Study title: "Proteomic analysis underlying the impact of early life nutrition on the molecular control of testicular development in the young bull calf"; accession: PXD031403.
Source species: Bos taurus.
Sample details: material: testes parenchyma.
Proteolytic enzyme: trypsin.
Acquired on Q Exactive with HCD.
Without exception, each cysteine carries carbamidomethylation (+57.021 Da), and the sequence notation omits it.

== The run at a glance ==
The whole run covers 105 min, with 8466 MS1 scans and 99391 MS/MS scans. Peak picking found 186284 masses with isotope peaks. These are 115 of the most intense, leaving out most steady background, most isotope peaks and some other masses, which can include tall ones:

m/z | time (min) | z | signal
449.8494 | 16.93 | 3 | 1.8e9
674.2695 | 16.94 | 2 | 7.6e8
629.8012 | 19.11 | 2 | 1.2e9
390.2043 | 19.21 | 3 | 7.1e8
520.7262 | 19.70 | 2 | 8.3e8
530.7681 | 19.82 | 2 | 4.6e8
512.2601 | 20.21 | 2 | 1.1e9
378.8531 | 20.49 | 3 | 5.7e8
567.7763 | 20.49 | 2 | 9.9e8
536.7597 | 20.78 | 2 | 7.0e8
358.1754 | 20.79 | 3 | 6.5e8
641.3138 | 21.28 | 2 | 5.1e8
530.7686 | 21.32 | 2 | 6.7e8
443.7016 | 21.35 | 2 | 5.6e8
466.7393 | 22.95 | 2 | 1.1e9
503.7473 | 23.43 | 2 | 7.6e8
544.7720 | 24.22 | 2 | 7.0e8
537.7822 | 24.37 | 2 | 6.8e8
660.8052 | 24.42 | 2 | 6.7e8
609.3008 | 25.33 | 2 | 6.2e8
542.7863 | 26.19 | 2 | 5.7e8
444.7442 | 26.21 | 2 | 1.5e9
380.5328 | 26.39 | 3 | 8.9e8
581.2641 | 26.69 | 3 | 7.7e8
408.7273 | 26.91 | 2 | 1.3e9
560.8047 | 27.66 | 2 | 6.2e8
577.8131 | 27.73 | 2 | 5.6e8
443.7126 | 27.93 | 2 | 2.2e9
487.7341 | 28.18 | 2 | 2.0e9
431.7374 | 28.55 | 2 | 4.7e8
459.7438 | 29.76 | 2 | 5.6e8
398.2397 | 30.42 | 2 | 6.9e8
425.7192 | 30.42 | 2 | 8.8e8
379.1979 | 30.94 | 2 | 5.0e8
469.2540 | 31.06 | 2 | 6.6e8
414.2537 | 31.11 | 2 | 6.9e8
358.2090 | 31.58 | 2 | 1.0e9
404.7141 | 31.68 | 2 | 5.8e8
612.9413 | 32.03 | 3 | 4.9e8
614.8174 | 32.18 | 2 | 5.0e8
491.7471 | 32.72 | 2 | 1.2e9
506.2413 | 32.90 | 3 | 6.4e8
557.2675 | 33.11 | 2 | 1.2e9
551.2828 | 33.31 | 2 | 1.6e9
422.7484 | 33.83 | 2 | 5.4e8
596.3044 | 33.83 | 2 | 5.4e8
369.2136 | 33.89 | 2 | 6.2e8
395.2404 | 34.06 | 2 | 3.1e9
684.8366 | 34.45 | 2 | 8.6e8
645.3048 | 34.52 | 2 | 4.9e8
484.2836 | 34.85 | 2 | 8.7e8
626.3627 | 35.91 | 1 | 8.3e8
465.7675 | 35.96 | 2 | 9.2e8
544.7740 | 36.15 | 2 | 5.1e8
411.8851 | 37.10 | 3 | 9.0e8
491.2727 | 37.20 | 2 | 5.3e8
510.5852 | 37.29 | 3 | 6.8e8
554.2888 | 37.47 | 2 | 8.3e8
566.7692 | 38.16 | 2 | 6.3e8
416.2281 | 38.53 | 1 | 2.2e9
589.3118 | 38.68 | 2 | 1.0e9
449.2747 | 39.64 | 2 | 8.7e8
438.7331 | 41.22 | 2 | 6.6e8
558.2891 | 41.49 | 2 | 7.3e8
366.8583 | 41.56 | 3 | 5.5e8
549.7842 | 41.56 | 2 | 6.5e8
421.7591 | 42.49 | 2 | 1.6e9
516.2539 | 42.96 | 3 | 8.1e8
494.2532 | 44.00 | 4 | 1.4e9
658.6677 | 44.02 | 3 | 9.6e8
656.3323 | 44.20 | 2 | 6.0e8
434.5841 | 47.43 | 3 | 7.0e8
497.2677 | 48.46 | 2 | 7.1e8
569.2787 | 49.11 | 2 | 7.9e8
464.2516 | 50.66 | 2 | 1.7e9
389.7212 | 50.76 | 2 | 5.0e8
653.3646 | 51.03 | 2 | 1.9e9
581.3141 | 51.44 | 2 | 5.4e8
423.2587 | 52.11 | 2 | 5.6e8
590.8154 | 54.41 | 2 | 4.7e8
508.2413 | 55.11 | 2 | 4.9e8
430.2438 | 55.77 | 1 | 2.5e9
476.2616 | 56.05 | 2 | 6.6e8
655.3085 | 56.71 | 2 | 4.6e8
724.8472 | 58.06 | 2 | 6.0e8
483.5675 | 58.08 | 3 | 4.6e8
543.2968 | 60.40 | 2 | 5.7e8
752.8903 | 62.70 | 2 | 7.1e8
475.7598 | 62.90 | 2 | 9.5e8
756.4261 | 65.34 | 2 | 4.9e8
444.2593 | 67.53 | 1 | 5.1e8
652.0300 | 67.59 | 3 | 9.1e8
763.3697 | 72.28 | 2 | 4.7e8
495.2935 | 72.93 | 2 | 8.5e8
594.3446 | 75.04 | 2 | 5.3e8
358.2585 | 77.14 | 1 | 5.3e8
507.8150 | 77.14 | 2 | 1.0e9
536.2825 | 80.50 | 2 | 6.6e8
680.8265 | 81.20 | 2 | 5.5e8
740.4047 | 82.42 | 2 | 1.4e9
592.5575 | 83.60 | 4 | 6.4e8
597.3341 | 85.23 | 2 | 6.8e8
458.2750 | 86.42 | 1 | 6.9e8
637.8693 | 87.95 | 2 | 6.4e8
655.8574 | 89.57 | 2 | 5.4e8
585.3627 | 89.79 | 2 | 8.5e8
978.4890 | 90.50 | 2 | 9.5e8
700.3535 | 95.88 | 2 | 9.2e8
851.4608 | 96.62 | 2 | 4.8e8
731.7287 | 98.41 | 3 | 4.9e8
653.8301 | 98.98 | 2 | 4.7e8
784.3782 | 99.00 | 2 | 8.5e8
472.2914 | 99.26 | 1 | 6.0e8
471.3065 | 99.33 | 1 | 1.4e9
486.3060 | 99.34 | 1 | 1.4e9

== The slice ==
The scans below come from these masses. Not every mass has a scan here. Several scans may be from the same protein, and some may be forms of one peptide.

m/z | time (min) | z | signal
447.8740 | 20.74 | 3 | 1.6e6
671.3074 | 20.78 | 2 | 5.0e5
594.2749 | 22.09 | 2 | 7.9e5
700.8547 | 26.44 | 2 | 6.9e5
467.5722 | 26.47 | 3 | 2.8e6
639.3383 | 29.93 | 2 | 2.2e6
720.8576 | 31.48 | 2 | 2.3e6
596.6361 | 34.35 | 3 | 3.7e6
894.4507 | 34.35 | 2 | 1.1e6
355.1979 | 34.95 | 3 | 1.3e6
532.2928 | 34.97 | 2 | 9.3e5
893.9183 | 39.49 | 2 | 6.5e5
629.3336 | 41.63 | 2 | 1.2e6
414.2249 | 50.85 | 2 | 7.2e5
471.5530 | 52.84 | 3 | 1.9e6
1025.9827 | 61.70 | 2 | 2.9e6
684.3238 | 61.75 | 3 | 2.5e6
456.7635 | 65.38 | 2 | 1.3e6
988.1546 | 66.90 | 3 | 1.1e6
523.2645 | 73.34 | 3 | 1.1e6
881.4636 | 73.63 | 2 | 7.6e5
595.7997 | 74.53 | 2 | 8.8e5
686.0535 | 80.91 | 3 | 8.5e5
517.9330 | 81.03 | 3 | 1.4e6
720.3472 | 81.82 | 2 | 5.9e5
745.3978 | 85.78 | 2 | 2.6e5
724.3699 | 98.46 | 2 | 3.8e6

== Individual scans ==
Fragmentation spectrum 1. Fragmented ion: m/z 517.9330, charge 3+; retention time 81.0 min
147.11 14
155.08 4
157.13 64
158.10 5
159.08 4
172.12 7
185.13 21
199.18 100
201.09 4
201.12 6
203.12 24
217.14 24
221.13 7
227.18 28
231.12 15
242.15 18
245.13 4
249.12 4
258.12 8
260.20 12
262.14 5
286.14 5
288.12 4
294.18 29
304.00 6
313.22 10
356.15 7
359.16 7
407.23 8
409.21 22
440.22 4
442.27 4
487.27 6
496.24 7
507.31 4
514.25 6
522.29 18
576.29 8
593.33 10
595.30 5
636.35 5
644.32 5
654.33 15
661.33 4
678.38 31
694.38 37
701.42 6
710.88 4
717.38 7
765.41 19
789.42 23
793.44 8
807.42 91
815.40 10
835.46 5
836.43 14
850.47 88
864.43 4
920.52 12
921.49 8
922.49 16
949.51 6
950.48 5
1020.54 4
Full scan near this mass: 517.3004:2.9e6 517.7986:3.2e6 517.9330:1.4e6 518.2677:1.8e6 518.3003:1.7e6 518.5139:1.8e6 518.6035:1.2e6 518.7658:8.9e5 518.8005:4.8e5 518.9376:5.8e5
Best hit: MLSAEALAEEFGRK, probability 90%
Protein: 5'-nucleotidase domain-containing protein 1 (NT5DC1, Q2TBU5)
Fragment annotation:
m/z 217.14: a2
m/z 654.33: y12++
m/z 836.43: y7
m/z 147.11: y1
m/z 949.51: y8
m/z 636.35: y5
m/z 1020.54: y9
m/z 710.88: y13++
m/z 507.31: y4
m/z 245.13: b2
Probable second peptide in the scan: ALGVTALFDK/2 at m/z 517.80, with b2 185.13, b3 242.15, y2 262.14, y3 409.21, b5 442.27, y4 522.29, y5 593.33, y6 694.38, y7 793.44, y8 850.47

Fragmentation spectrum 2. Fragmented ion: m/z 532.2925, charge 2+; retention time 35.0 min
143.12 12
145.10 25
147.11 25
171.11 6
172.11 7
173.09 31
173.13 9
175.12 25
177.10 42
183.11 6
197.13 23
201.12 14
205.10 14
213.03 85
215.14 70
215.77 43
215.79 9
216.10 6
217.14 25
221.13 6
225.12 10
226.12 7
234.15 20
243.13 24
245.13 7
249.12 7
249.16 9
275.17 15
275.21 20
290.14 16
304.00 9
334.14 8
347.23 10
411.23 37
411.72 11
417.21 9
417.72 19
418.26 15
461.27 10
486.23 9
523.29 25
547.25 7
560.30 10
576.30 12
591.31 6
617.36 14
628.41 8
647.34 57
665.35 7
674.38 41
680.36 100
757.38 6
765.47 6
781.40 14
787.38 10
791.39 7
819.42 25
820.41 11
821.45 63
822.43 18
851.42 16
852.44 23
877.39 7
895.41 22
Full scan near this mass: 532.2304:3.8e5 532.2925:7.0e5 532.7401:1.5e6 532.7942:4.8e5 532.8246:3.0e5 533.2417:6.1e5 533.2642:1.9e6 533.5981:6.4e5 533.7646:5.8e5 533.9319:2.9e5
Best hit: EIFGGVADKK, probability 99%
Protein: Myoferlin (MYOF, F1N3I4)
Fragment annotation:
m/z 215.14: a2
m/z 821.45: y8
m/z 674.38: y7
m/z 411.23: y8++
m/z 147.11: y1
m/z 523.29: p-H2O++
m/z 243.13: b2
m/z 275.21: y2
m/z 617.36: y6
m/z 461.27: y4
m/z 225.12: b2-H2O
m/z 486.23: b5-H2O

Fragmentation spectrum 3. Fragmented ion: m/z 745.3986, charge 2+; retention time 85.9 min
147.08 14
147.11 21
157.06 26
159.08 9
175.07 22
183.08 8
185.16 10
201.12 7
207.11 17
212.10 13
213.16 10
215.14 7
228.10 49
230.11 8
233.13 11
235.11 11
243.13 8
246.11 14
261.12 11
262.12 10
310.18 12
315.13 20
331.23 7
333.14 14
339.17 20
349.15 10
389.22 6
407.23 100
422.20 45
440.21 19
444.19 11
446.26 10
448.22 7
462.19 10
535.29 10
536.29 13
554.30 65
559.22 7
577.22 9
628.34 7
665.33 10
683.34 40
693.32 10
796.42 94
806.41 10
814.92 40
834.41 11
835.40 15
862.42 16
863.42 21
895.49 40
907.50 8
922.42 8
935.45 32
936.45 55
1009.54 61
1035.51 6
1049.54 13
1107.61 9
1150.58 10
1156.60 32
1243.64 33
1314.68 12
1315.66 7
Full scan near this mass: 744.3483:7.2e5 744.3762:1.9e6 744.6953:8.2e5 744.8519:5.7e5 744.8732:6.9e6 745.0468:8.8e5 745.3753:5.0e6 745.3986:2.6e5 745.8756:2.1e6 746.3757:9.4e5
Best hit: VIIELFDNDQVGK, probability 90%
Protein: Myoferlin (MYOF, F1N3I4)
Fragment annotation:
m/z 147.11: y1
m/z 213.16: b2
m/z 185.16: a2
m/z 922.42: y8
m/z 1035.51: y9

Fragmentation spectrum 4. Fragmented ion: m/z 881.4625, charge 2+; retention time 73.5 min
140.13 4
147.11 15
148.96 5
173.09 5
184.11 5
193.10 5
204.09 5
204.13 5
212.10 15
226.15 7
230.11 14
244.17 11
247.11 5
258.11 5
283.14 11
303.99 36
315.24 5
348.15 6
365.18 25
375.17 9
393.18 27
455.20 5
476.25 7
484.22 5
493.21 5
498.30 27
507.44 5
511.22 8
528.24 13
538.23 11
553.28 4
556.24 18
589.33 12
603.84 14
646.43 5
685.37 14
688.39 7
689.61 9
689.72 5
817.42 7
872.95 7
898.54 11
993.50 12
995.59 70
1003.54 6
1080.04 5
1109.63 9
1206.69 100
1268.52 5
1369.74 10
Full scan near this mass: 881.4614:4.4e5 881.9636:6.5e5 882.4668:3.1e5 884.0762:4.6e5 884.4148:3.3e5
Best hit: TAGYYPNPPLVLSNAGK, probability 99%
Protein: 5'-nucleotidase domain-containing protein 1 (NT5DC1, Q2TBU5)
Fragment annotation:
m/z 1206.69: y12
m/z 995.59: y10
m/z 393.18: b4
m/z 498.30: y10++
m/z 365.18: a4
m/z 556.24: b5
m/z 212.10: b3-H2O
m/z 147.11: y1
m/z 685.37: y13++
m/z 230.11: b3
m/z 603.84: y12++
m/z 528.24: a5
m/z 589.33: y6
m/z 538.23: b5-H2O
m/z 898.54: y9
m/z 1369.74: y13
m/z 1109.63: y11
m/z 375.17: b4-H2O
m/z 872.95: p-NH3++
m/z 476.25: y5
m/z 204.13: y2
m/z 173.09: b2

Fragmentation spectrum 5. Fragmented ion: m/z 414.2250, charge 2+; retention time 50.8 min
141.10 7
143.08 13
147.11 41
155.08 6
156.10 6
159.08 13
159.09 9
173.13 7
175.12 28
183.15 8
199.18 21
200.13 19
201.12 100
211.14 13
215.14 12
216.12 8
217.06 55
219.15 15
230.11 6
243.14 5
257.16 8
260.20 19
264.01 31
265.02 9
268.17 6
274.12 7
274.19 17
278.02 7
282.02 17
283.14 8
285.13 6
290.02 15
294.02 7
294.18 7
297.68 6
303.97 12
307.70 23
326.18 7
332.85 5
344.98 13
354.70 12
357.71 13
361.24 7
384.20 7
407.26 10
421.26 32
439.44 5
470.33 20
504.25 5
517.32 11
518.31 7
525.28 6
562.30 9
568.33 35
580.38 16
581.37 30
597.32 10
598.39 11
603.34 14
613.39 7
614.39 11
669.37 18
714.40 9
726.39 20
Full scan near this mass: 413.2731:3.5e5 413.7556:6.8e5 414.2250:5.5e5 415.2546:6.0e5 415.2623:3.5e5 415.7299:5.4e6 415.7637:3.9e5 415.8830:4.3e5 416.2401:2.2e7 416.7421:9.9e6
Best hit: TGTFFVR, probability 99%
Protein: Zinc finger protein 280C (ZNF280C, F1N3D2)
Fragment annotation:
m/z 568.33: y4
m/z 421.26: y3
m/z 175.12: y1
m/z 726.39: y6
m/z 669.37: y5
m/z 274.19: y2
m/z 159.08: b2
m/z 354.70: y6-H2O++
m/z 257.16: y2-NH3

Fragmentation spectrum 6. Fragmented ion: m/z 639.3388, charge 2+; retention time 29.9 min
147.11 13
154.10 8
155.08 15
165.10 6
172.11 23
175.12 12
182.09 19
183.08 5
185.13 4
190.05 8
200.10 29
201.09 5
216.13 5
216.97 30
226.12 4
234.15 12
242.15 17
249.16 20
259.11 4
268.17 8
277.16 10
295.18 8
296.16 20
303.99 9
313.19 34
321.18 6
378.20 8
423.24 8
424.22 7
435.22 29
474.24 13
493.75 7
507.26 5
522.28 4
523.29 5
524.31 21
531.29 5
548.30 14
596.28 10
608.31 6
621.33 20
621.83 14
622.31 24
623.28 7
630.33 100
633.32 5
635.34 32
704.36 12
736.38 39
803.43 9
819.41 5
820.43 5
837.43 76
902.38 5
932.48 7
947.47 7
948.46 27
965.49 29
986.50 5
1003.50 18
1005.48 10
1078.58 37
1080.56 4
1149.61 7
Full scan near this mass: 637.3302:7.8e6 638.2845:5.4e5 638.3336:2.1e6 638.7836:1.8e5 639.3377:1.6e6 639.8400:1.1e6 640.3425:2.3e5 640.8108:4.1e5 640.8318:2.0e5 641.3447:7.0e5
Best hit: QALQTTSLGGSSK, probability 99%
Protein: Protein transport protein sec16 (SEC16A, F1N6K7)
Fragment annotation:
m/z 630.33: p-H2O++
m/z 837.43: y9
m/z 736.38: y8
m/z 1078.58: y11
m/z 313.19: b3
m/z 635.34: y7
m/z 435.22: y5
m/z 965.49: y10
m/z 200.10: b2
m/z 948.46: y10-NH3
m/z 172.11: a2
m/z 296.16: b3-NH3
m/z 182.09: b2-H2O
m/z 242.15: int(LQ)
m/z 548.30: y6
m/z 474.24: y10-H2O++
m/z 147.11: y1
m/z 234.15: y2
m/z 378.20: y4
m/z 423.24: b4-H2O
m/z 295.18: b3-H2O
m/z 1149.61: y12
m/z 424.22: b4-NH3
m/z 947.47: y10-H2O
m/z 321.18: y3
m/z 183.08: b2-NH3
m/z 216.13: y2-H2O
m/z 185.13: int(AL)
Probable second peptide in the scan: YLAEVAAGDDKK/2 at m/z 640.33, with b2 277.16, y6 633.32, y7 704.36, y8 803.43, y10 1003.50

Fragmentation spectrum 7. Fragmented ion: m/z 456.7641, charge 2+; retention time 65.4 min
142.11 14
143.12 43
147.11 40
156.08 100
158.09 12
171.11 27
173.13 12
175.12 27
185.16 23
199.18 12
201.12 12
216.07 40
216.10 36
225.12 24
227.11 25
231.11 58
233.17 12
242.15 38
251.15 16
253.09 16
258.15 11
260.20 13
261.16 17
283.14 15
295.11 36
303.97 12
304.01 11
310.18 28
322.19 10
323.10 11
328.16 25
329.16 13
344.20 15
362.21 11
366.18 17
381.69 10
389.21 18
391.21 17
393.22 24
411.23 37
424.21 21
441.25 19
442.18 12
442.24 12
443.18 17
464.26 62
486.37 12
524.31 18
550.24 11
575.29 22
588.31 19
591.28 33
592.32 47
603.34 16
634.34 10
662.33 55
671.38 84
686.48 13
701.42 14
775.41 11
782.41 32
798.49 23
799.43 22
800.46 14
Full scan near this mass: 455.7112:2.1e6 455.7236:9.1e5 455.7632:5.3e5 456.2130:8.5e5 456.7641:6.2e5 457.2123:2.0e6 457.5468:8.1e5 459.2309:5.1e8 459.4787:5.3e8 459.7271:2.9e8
Best hit: LQFLTYK, probability 99%
Protein: Zinc finger protein 280C (ZNF280C, F1N3D2)
Fragment annotation:
m/z 671.38: y5
m/z 147.11: y1
m/z 242.15: b2
m/z 411.23: y3
m/z 782.41: y6-NH3
m/z 310.18: y2
m/z 225.12: b2-NH3
m/z 799.43: y6
m/z 524.31: y4
m/z 389.21: b3
m/z 391.21: y6-H2O++
m/z 344.20: int(FLT-H2O)
m/z 362.21: int(FLT)
Probable second peptide in the scan: IHDPAGALQAAFR/3 at m/z 456.25, with y1 175.12, b2 251.15, y2 322.19, b3 366.18, y4 464.26, y5 592.32, b7 662.33, b8 775.41

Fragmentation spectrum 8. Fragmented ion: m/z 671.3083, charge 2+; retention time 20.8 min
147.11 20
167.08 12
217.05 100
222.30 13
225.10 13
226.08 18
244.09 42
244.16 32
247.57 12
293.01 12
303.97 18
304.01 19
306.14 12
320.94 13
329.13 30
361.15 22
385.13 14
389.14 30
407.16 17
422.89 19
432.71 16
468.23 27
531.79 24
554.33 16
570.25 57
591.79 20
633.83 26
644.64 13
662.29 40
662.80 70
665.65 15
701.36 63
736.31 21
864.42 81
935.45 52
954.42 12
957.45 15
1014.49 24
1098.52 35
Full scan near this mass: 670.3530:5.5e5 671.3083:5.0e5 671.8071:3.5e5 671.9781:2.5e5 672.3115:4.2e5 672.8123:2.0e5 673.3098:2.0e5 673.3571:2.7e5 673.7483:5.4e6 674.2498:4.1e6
Best hit: ENYAYGDRPEK, probability 99%
Protein: Protein transport protein sec16 (SEC16A, F1N6K7)
Fragment annotation:
m/z 864.42: y7
m/z 662.80: p-NH3++
m/z 701.36: y6
m/z 935.45: y8
m/z 244.09: b2
m/z 662.29: p-H2O++
m/z 1098.52: y9
m/z 389.14: b3-H2O
m/z 468.23: y8++
m/z 147.11: y1
m/z 226.08: b2-H2O
m/z 407.16: b3
m/z 432.71: y7++

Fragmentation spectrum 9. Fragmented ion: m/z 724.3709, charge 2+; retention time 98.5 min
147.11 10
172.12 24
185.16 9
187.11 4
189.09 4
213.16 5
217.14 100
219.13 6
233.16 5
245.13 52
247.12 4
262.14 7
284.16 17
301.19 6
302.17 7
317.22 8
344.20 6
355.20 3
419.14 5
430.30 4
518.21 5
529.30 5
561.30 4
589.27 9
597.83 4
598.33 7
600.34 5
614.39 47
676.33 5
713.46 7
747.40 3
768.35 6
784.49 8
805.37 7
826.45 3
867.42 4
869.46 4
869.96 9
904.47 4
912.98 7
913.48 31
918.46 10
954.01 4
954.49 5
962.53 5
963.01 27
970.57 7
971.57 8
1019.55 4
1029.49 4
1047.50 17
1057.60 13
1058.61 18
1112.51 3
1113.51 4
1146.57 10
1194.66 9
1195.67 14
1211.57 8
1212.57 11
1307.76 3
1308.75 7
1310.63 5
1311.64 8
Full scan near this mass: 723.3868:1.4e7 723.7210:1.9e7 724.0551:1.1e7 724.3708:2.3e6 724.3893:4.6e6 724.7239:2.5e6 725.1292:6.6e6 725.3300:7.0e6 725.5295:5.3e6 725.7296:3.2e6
Best hit: STLVEIEDWLDK, probability 99%
Protein: Myoferlin (MYOF, F1N3I4)
Fragment annotation:
m/z 1047.50: y8
m/z 284.16: b3-H2O
m/z 1146.57: y9
m/z 918.46: y7
m/z 147.11: y1
m/z 805.37: y6
m/z 262.14: y2
m/z 302.17: b3
m/z 676.33: y5
m/z 189.09: b2
m/z 561.30: y4
m/z 1029.49: y8-H2O
Probable second peptide in the scan: MLVSSEDVLHSWAVPSLGLK/3 at m/z 723.39, with b2 245.13, y3 317.22, b3 344.20, y4 430.30, y6 614.39, y7 713.46, y8 784.49, y9 970.57, y10 1057.60, y11 1194.66

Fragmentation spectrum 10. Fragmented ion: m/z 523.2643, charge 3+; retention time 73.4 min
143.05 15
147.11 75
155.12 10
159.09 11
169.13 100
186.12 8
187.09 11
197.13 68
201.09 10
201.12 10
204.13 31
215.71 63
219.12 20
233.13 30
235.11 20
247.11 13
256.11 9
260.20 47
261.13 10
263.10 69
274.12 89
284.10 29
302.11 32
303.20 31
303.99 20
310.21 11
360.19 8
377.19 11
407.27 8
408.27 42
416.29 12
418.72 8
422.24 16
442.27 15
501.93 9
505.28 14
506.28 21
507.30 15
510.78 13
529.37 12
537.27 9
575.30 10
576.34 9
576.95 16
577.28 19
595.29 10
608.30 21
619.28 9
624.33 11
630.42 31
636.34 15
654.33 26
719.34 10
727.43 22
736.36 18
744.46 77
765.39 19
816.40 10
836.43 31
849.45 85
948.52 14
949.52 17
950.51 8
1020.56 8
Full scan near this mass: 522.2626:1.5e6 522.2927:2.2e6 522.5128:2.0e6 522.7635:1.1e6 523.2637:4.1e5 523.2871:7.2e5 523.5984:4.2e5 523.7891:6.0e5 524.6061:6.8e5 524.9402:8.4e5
Against scan 1, this peptide measures about 15.99 Da heavier. The peaks in common include that scan's y1, y4, y5, y7, y8, y9 and y12++. Shifted by that mass: scan 1's b2 to 261.13.
Best hit: M[+15.9949]LSAEALAEEFGRK, probability 99%
Protein: 5'-nucleotidase domain-containing protein 1 (NT5DC1, Q2TBU5)
Fragment annotation:
m/z 147.11: y1
m/z 197.13: b2-CH4SO
m/z 836.43: y7
m/z 233.13: a2
m/z 654.33: y12++
m/z 765.39: y6
m/z 949.52: y8
m/z 636.34: y5
m/z 507.30: y4
m/z 510.78: y9++
m/z 575.30: y10++
m/z 261.13: b2
m/z 501.93: p-CH4SO+++
m/z 619.28: b6
m/z 418.72: y7++
m/z 1020.56: y9

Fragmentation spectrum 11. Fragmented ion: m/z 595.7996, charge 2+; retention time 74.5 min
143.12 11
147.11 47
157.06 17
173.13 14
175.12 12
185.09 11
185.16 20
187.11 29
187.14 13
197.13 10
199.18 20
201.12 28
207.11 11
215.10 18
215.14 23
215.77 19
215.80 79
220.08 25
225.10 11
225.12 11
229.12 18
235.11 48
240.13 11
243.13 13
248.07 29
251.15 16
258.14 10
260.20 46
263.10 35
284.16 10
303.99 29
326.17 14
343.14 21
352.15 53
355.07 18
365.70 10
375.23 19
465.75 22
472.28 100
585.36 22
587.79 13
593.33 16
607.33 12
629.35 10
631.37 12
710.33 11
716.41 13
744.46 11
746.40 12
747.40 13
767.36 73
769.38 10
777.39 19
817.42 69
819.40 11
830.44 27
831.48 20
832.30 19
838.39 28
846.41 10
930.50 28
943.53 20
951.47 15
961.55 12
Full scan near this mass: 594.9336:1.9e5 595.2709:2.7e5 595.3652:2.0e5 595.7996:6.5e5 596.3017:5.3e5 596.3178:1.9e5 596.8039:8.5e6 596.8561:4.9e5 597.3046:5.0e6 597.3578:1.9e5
Best hit: CSLNMIPDLK, probability 99%
Protein: Myoferlin (MYOF, F1N3I4)
Fragment annotation:
m/z 472.28: y4
m/z 147.11: y1
m/z 260.20: y2
m/z 248.07: b2
m/z 830.44: y7
m/z 220.08: a2
m/z 585.36: y5
m/z 343.14: b3-H2O
m/z 943.53: y8
m/z 375.23: y3
m/z 326.17: int(IPD)
m/z 716.41: y6

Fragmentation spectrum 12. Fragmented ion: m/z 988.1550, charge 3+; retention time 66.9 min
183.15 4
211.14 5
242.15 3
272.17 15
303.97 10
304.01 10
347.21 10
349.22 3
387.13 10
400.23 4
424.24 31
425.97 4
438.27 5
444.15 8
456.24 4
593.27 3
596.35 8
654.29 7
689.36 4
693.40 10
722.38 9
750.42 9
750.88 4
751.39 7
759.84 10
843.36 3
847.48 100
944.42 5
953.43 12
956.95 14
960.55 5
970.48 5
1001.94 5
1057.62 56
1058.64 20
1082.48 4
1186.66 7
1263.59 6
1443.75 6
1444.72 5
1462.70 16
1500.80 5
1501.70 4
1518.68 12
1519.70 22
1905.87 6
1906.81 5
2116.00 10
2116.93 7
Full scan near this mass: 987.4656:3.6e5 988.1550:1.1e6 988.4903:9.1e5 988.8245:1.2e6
Best hit: AGLPVPHTNTGDSSQGPCEPLPGPPVQPR, probability 90%
Protein: Protein transport protein sec16 (SEC16A, F1N6K7)
Fragment annotation:
m/z 847.48: y8
m/z 1057.62: y10
m/z 424.24: y8++
m/z 1519.70: b16
m/z 1462.70: b15
m/z 272.17: y2
m/z 953.43: b19++
m/z 347.21: y6++
m/z 387.13: int(PCE)
m/z 693.40: y6
m/z 2116.00: b21
m/z 750.42: y7
m/z 722.38: y13++
m/z 444.15: int(GPCE)
m/z 596.35: y5
m/z 751.39: y14++ 13C
m/z 1186.66: y11
m/z 1443.75: y13
m/z 1905.87: b19
m/z 211.14: int(LP)
m/z 944.42: b19-H2O++
m/z 960.55: y9
m/z 438.27: b5
m/z 1001.94: b20++
m/z 1501.70: b16-H2O
m/z 183.15: int(LP-CO)
m/z 750.88: y14++
m/z 400.23: y3
m/z 242.15: b3

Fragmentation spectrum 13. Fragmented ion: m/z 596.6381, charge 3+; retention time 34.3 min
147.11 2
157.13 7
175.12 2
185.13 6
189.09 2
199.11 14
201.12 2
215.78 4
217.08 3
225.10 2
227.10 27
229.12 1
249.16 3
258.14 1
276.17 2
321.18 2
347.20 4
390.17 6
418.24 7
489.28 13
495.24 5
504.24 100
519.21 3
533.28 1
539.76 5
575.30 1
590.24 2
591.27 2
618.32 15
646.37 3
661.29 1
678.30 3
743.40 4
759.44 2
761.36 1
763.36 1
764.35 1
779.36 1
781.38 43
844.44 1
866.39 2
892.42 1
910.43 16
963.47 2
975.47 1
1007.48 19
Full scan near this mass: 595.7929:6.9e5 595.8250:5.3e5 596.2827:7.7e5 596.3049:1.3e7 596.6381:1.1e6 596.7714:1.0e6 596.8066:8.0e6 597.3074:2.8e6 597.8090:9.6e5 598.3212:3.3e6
Best hit: IPAHQVLYSTSGGDASGK, probability 90%
Protein: Myoferlin (MYOF, F1N3I4)
Fragment annotation:
m/z 678.30: y8
m/z 646.37: b6
m/z 591.27: y7
m/z 147.11: y1
m/z 759.44: b7
m/z 866.39: y10
m/z 661.29: y8-NH3
m/z 779.36: y9
Probable second peptide in the scan: LAPEYEAAATR/2 at m/z 596.30, with y1 175.12, b2 185.13, y2 276.17, y3 347.20, y4 418.24, y5 489.28, y6 618.32, y7 781.38, y8 910.43, y9 1007.48

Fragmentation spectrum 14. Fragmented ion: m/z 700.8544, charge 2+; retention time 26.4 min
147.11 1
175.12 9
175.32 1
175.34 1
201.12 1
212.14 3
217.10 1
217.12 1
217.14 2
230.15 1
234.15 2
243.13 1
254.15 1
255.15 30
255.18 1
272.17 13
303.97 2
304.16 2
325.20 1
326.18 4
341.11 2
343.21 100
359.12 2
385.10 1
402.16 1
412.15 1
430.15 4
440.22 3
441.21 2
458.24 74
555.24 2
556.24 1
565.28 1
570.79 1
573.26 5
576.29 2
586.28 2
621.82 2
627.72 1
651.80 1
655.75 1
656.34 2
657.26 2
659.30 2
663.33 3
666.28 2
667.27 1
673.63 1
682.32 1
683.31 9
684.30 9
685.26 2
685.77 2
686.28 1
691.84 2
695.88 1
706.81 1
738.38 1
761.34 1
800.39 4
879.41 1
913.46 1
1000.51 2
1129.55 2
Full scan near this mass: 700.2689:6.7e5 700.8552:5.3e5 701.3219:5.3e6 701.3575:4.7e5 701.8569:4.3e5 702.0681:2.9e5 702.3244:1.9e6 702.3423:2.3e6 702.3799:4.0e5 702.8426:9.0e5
Best hit: ASIESLHSGPSTSK, probability 90%
Protein: Zinc finger protein 280C (ZNF280C, F1N3D2)
Fragment annotation:
m/z 800.39: y8
m/z 663.33: y7
m/z 1000.51: y10
m/z 576.29: y6
m/z 656.34: y13-H2O++
m/z 1129.55: y11
m/z 234.15: y2
m/z 621.82: y12++
m/z 147.11: y1
m/z 217.12: y2-NH3
m/z 913.46: y9
m/z 565.28: y11++
m/z 254.15: b3-H2O
m/z 738.38: b7

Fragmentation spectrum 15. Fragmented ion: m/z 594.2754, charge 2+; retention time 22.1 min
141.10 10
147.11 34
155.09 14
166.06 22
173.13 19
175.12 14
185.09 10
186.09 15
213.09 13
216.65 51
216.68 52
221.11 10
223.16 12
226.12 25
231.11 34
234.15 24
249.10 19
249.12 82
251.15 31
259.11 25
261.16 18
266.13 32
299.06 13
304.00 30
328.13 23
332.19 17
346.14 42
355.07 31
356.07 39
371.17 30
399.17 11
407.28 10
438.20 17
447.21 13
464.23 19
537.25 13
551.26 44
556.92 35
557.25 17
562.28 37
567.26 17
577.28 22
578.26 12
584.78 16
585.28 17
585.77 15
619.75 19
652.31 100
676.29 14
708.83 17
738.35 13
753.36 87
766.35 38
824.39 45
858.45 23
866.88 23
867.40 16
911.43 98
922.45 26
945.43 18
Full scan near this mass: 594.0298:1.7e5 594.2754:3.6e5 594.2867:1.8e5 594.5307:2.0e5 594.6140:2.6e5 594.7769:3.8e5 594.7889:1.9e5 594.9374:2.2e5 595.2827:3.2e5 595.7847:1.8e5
Best hit: EFSATTSTESK, probability 99%
Protein: Zinc finger protein 280C (ZNF280C, F1N3D2)
Fragment annotation:
m/z 652.31: y6
m/z 911.43: y9
m/z 753.36: y7
m/z 249.12: a2
m/z 824.39: y8
m/z 551.26: y5
m/z 346.14: b3-H2O
m/z 147.11: y1
m/z 259.11: b2-H2O
m/z 234.15: y2
m/z 464.23: y4
m/z 585.77: p-NH3++
m/z 447.21: y4-NH3

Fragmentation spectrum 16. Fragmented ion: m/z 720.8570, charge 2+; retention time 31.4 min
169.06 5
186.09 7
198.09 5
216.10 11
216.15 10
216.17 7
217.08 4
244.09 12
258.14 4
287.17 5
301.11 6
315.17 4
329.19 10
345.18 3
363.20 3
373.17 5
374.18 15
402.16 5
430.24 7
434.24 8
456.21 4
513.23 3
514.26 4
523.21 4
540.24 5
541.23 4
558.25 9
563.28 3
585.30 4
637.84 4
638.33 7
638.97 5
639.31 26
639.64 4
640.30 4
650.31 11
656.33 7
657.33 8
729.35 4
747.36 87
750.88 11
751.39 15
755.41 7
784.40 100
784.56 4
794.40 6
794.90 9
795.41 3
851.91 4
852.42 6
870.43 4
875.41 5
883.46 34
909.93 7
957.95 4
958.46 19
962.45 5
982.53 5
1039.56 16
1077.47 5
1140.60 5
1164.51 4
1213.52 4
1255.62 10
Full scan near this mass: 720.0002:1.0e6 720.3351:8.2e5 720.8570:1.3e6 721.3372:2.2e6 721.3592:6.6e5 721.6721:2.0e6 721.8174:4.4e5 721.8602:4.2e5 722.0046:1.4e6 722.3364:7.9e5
Best hit: GQDTGVVPQETPGR, probability 99%
Protein: Protein transport protein sec16 (SEC16A, F1N6K7)
Fragment annotation:
m/z 784.40: y7
m/z 883.46: y8
m/z 639.31: b7-H2O
m/z 1039.56: y10
m/z 244.09: int(QD)
m/z 216.10: int(QD-CO)
m/z 329.19: y3
m/z 1255.62: y12
m/z 558.25: b6
m/z 657.33: b7
m/z 186.09: b2
m/z 430.24: y4
m/z 301.11: b3
m/z 1140.60: y11
m/z 373.17: int(DTGV)
m/z 169.06: b2-NH3
m/z 982.53: y9
m/z 540.24: b6-H2O
m/z 402.16: b4
m/z 640.30: b7-NH3
m/z 217.08: int(DT)
m/z 258.14: int(TGV)
m/z 541.23: b6-NH3
m/z 456.21: int(PQET)

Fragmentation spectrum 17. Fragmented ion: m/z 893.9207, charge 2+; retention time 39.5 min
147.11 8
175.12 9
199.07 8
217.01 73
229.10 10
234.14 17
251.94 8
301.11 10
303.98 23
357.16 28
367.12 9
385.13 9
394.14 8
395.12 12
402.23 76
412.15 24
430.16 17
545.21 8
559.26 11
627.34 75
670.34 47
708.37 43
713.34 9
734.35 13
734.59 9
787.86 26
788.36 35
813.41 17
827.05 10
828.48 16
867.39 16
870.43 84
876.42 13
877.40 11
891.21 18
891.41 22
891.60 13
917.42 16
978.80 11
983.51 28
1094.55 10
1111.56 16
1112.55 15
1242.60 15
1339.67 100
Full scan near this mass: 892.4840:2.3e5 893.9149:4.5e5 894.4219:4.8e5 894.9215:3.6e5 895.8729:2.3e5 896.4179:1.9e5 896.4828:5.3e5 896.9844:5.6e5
Best hit: GSSSEPMQLGGEPQPASK, probability 99%
Protein: Protein transport protein sec16 (SEC16A, F1N6K7)
Fragment annotation:
m/z 1339.67: y13
m/z 870.43: y9
m/z 402.23: y4
m/z 627.34: y6
m/z 670.34: y13++
m/z 357.16: int(PMQ)
m/z 983.51: y10
m/z 430.16: b5-H2O
m/z 813.41: y8
m/z 234.14: y2
m/z 917.42: b9
m/z 1111.56: y11
m/z 1242.60: y12
m/z 301.11: b4-H2O
m/z 229.10: int(PM)
m/z 1094.55: y11-NH3
m/z 545.21: b6
m/z 147.11: y1

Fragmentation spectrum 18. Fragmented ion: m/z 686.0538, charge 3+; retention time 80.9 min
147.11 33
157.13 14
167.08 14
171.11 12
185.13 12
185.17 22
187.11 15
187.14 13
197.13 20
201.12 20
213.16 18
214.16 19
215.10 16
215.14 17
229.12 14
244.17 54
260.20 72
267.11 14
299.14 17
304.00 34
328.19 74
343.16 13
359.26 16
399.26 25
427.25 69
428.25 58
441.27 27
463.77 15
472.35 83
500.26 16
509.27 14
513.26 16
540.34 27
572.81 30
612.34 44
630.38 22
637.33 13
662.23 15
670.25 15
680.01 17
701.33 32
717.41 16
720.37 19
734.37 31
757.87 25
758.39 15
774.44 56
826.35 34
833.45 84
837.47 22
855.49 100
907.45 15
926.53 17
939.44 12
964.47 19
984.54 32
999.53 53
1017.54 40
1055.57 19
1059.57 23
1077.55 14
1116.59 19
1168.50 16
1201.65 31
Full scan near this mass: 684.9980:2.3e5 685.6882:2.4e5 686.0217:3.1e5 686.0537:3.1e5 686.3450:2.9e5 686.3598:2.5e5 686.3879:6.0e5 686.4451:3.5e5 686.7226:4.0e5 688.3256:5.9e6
Best hit: VGSHPELLPSIAPSQSLVPK, probability 90%
Protein: Nuclear receptor coactivator 6 (NCOA6, A0ABI0P1I6)
Fragment annotation:
m/z 855.49: y8
m/z 833.45: b8
m/z 428.25: y8++
m/z 244.17: y2
m/z 999.53: b10-H2O
m/z 612.34: int(PSQSLV)
m/z 1017.54: b10
m/z 147.11: y1
m/z 1201.65: b12
m/z 720.37: b7
m/z 926.53: y9
m/z 513.26: int(PSQSL)
m/z 500.26: b10-H2O++
m/z 463.77: y9++
m/z 509.27: b10++

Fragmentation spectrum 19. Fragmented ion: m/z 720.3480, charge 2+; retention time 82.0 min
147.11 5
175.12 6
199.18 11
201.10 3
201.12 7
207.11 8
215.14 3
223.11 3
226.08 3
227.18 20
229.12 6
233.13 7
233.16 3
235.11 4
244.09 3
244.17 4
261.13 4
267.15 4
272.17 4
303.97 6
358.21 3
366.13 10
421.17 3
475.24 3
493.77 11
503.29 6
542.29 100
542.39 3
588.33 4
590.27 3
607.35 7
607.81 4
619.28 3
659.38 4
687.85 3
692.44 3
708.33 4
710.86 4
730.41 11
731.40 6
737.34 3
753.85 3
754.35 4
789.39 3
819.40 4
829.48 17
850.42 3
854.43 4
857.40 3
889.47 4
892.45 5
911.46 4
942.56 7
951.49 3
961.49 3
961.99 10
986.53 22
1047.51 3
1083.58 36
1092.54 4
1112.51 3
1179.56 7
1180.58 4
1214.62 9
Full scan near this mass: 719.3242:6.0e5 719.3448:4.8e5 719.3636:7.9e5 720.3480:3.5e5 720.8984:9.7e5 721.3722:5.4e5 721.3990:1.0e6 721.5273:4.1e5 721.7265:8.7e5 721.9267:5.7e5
Relative to scan 10, this peptide measures about 128.09 Da lighter. Recurring here: scan 10's b2 and b6. Shifted by that mass: that scan's y7 to 708.33 (y6 here), y9 to 892.45 (y8 here).
Best hit: M[+15.9949]LSAEALAEEFGR, probability 90%
Protein: 5'-nucleotidase domain-containing protein 1 (NT5DC1, Q2TBU5)
Fragment annotation:
m/z 233.13: a2
m/z 1179.56: y11
m/z 175.12: y1
m/z 892.45: y8
m/z 1092.54: y10
m/z 261.13: b2
m/z 708.33: y6
m/z 619.28: b6

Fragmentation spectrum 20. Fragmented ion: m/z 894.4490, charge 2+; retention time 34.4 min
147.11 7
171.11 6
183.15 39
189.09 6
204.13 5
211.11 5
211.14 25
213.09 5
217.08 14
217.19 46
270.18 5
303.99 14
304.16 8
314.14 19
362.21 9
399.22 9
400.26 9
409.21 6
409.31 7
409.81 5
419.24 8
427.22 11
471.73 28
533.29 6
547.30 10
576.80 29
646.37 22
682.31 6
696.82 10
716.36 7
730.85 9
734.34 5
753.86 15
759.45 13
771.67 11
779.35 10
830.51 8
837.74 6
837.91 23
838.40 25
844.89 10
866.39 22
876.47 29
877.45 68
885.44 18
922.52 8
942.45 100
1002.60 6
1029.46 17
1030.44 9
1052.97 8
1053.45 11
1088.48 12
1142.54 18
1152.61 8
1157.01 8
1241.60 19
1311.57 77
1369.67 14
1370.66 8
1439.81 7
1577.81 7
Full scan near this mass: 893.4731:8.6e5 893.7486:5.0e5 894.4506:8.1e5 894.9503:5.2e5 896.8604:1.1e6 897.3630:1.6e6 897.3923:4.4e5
The same neutral mass as scan 13, at another charge and at about the same time. The peaks in common include scan 13's b6, b7, y1, y9 and y10.
Best hit: IPAHQVLYSTSGGDASGK, probability 99%
Protein: Myoferlin (MYOF, F1N3I4)
Fragment annotation:
m/z 183.15: a2
m/z 211.14: b2
m/z 837.91: y17++
m/z 866.39: y10
m/z 646.37: b6
m/z 1241.60: y13
m/z 885.44: p-H2O++
m/z 1142.54: y12
m/z 1029.46: y11
m/z 753.86: y15++
m/z 1369.67: y14
m/z 759.45: b7
m/z 547.30: b5
m/z 779.35: y9
m/z 362.21: y4
m/z 922.52: b8
m/z 419.24: b4
m/z 147.11: y1
m/z 533.29: int(PAHQV)
m/z 204.13: y2

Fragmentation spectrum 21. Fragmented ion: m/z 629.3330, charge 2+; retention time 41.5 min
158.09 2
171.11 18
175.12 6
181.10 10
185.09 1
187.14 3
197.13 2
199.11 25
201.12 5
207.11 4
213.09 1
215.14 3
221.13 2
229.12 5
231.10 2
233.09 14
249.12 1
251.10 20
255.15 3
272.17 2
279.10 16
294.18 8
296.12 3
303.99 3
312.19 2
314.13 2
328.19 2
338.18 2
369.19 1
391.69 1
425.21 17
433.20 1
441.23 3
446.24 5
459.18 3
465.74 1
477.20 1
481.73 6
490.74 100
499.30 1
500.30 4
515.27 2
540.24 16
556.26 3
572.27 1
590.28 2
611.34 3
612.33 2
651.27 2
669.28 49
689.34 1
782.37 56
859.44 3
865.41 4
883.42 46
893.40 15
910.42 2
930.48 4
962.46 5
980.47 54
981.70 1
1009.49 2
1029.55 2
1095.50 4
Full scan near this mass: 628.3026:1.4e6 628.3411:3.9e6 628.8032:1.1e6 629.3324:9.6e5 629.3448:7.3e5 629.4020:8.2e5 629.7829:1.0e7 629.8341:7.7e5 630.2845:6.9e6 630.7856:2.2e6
Best hit: DIVAGIQHNYK, probability 55%
Protein: 5'-nucleotidase domain-containing protein 1 (NT5DC1, Q2TBU5), if the peptide is right
Fragment annotation:
m/z 229.12: b2
m/z 201.12: a2
m/z 930.48: y8
m/z 859.44: y7
m/z 515.27: y9++
m/z 328.19: b3
m/z 1029.55: y9
m/z 689.34: y5
m/z 465.74: y8++

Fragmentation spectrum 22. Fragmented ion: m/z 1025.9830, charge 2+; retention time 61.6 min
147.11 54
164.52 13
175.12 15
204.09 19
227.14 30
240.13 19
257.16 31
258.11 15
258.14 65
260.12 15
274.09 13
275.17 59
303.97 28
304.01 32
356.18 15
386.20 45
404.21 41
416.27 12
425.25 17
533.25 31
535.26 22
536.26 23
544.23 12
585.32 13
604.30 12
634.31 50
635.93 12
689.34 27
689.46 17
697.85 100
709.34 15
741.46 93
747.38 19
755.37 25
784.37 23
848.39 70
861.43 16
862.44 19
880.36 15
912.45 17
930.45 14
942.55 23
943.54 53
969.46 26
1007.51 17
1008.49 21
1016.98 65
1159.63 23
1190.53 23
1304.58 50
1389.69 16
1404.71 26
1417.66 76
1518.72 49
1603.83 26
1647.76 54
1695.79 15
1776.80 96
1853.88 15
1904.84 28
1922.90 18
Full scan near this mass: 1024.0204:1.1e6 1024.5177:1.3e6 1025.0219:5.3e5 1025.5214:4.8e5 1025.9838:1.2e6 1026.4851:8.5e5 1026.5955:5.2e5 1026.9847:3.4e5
Best hit: [+42.0106]-ALEGEDVRDYNLTEEQK, probability 99%
Protein: Protein archease (ZBTB8OS, Q2YDE7)
Fragment annotation:
m/z 697.85: y11++
m/z 1776.80: b15
m/z 1417.66: b12
m/z 848.39: y14++
m/z 1016.98: p-H2O++
m/z 258.14: y2-NH3
m/z 275.17: y2
m/z 147.11: y1
m/z 1647.76: b14
m/z 634.31: y5
m/z 1304.58: b11
m/z 1518.72: b13
m/z 386.20: y3-H2O
m/z 404.21: y3
m/z 533.25: y4
m/z 257.16: y2-H2O
m/z 227.14: b2
m/z 1904.84: b16
m/z 689.34: y11-NH3++
m/z 969.46: y16++
m/z 755.37: y12++
m/z 1190.53: b10
m/z 747.38: y6
m/z 912.45: b8
m/z 861.43: y7
m/z 1695.79: y14
m/z 258.11: int(EQ)
m/z 356.18: b3
m/z 709.34: b12++

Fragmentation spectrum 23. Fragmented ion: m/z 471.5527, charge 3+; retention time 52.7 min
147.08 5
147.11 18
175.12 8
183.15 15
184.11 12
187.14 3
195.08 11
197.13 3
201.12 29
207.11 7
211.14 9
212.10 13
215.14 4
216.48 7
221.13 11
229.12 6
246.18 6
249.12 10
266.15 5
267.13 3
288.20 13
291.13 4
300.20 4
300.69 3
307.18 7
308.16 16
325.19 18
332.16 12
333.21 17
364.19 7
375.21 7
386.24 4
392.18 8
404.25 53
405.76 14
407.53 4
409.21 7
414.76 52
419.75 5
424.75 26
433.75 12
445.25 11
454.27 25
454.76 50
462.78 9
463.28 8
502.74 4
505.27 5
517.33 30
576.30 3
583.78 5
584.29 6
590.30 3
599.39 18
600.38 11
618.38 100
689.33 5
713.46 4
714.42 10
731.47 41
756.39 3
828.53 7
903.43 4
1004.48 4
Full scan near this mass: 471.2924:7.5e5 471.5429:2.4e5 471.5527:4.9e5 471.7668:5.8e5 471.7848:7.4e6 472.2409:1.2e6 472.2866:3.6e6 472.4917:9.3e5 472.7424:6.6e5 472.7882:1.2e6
Best hit: SSSFTDVETHFR, probability 90%
Protein: Zinc finger protein 280C (ZNF280C, F1N3D2)
Fragment annotation:
m/z 175.12: y1
m/z 689.33: y5
m/z 147.08: a2
m/z 502.74: y8++
m/z 903.43: y7
m/z 1004.48: y8
Probable second peptide in the scan: NPLTLASVK/2 at m/z 471.78, with y1 147.11, b2 212.10, y2 246.18, b3 325.19, y3 333.21, y4 404.25, y5 517.33, y6 618.38, y7 731.47

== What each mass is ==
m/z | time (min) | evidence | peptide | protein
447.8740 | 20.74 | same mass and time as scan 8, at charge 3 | ENYAYGDRPEK | SEC16A
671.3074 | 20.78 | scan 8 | ENYAYGDRPEK | SEC16A
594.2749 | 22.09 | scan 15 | EFSATTSTESK | ZNF280C
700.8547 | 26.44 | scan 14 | ASIESLHSGPSTSK | ZNF280C
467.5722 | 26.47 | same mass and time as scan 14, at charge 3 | ASIESLHSGPSTSK | ZNF280C
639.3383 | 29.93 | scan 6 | QALQTTSLGGSSK | SEC16A
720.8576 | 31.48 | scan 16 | GQDTGVVPQETPGR | SEC16A
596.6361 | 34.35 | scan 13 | IPAHQVLYSTSGGDASGK | MYOF
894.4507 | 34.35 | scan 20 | IPAHQVLYSTSGGDASGK | MYOF
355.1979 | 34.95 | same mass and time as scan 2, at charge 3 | EIFGGVADKK | MYOF
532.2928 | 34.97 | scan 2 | EIFGGVADKK | MYOF
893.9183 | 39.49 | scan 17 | GSSSEPMQLGGEPQPASK | SEC16A
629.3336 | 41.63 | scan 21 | DIVAGIQHNYK (uncertain) | NT5DC1, if the peptide is right
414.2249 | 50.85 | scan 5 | TGTFFVR | ZNF280C
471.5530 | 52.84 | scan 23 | SSSFTDVETHFR | ZNF280C
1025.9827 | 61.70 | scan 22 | [+42.0106]-ALEGEDVRDYNLTEEQK | ZBTB8OS
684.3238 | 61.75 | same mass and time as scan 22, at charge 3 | [+42.0106]-ALEGEDVRDYNLTEEQK | ZBTB8OS
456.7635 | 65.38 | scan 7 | LQFLTYK | ZNF280C
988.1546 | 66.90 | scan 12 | AGLPVPHTNTGDSSQGPCEPLPGPPVQPR | SEC16A
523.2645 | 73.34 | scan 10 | M[+15.9949]LSAEALAEEFGRK | NT5DC1
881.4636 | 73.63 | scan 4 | TAGYYPNPPLVLSNAGK | NT5DC1
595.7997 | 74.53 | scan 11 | CSLNMIPDLK | MYOF
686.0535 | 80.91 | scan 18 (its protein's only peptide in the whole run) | VGSHPELLPSIAPSQSLVPK | NCOA6 (rests on one peptide)
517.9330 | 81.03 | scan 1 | MLSAEALAEEFGRK | NT5DC1
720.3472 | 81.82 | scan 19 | M[+15.9949]LSAEALAEEFGR | NT5DC1
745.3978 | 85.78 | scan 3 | VIIELFDNDQVGK | MYOF
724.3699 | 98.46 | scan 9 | STLVEIEDWLDK | MYOF

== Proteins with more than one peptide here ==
- Scans 1, 4, 10 and 19: 3 peptides of 5'-nucleotidase domain-containing protein 1 (NT5DC1, Q2TBU5). These scans cover residues 93-106 and 432-448 of its 452 residues. Scan 21 may belong here too.
- Scans 2, 3, 9, 11, 13 and 20: 5 peptides of Myoferlin (MYOF, F1N3I4). These scans cover residues 382-391, 748-759, 790-807, 1210-1222 and 1903-1912 of its 2045 residues.
- Scans 5, 7, 14, 15 and 23: 5 peptides of Zinc finger protein 280C (ZNF280C, F1N3D2). These scans cover residues 213-219, 404-415, 459-465, 496-509 and 549-559 of its 717 residues.
- Scans 6, 8, 12, 16 and 17: 5 peptides of Protein transport protein sec16 (SEC16A, F1N6K7). These scans cover residues 60-72, 90-118, 418-435, 1283-1293 and 2004-2017 of its 2328 residues.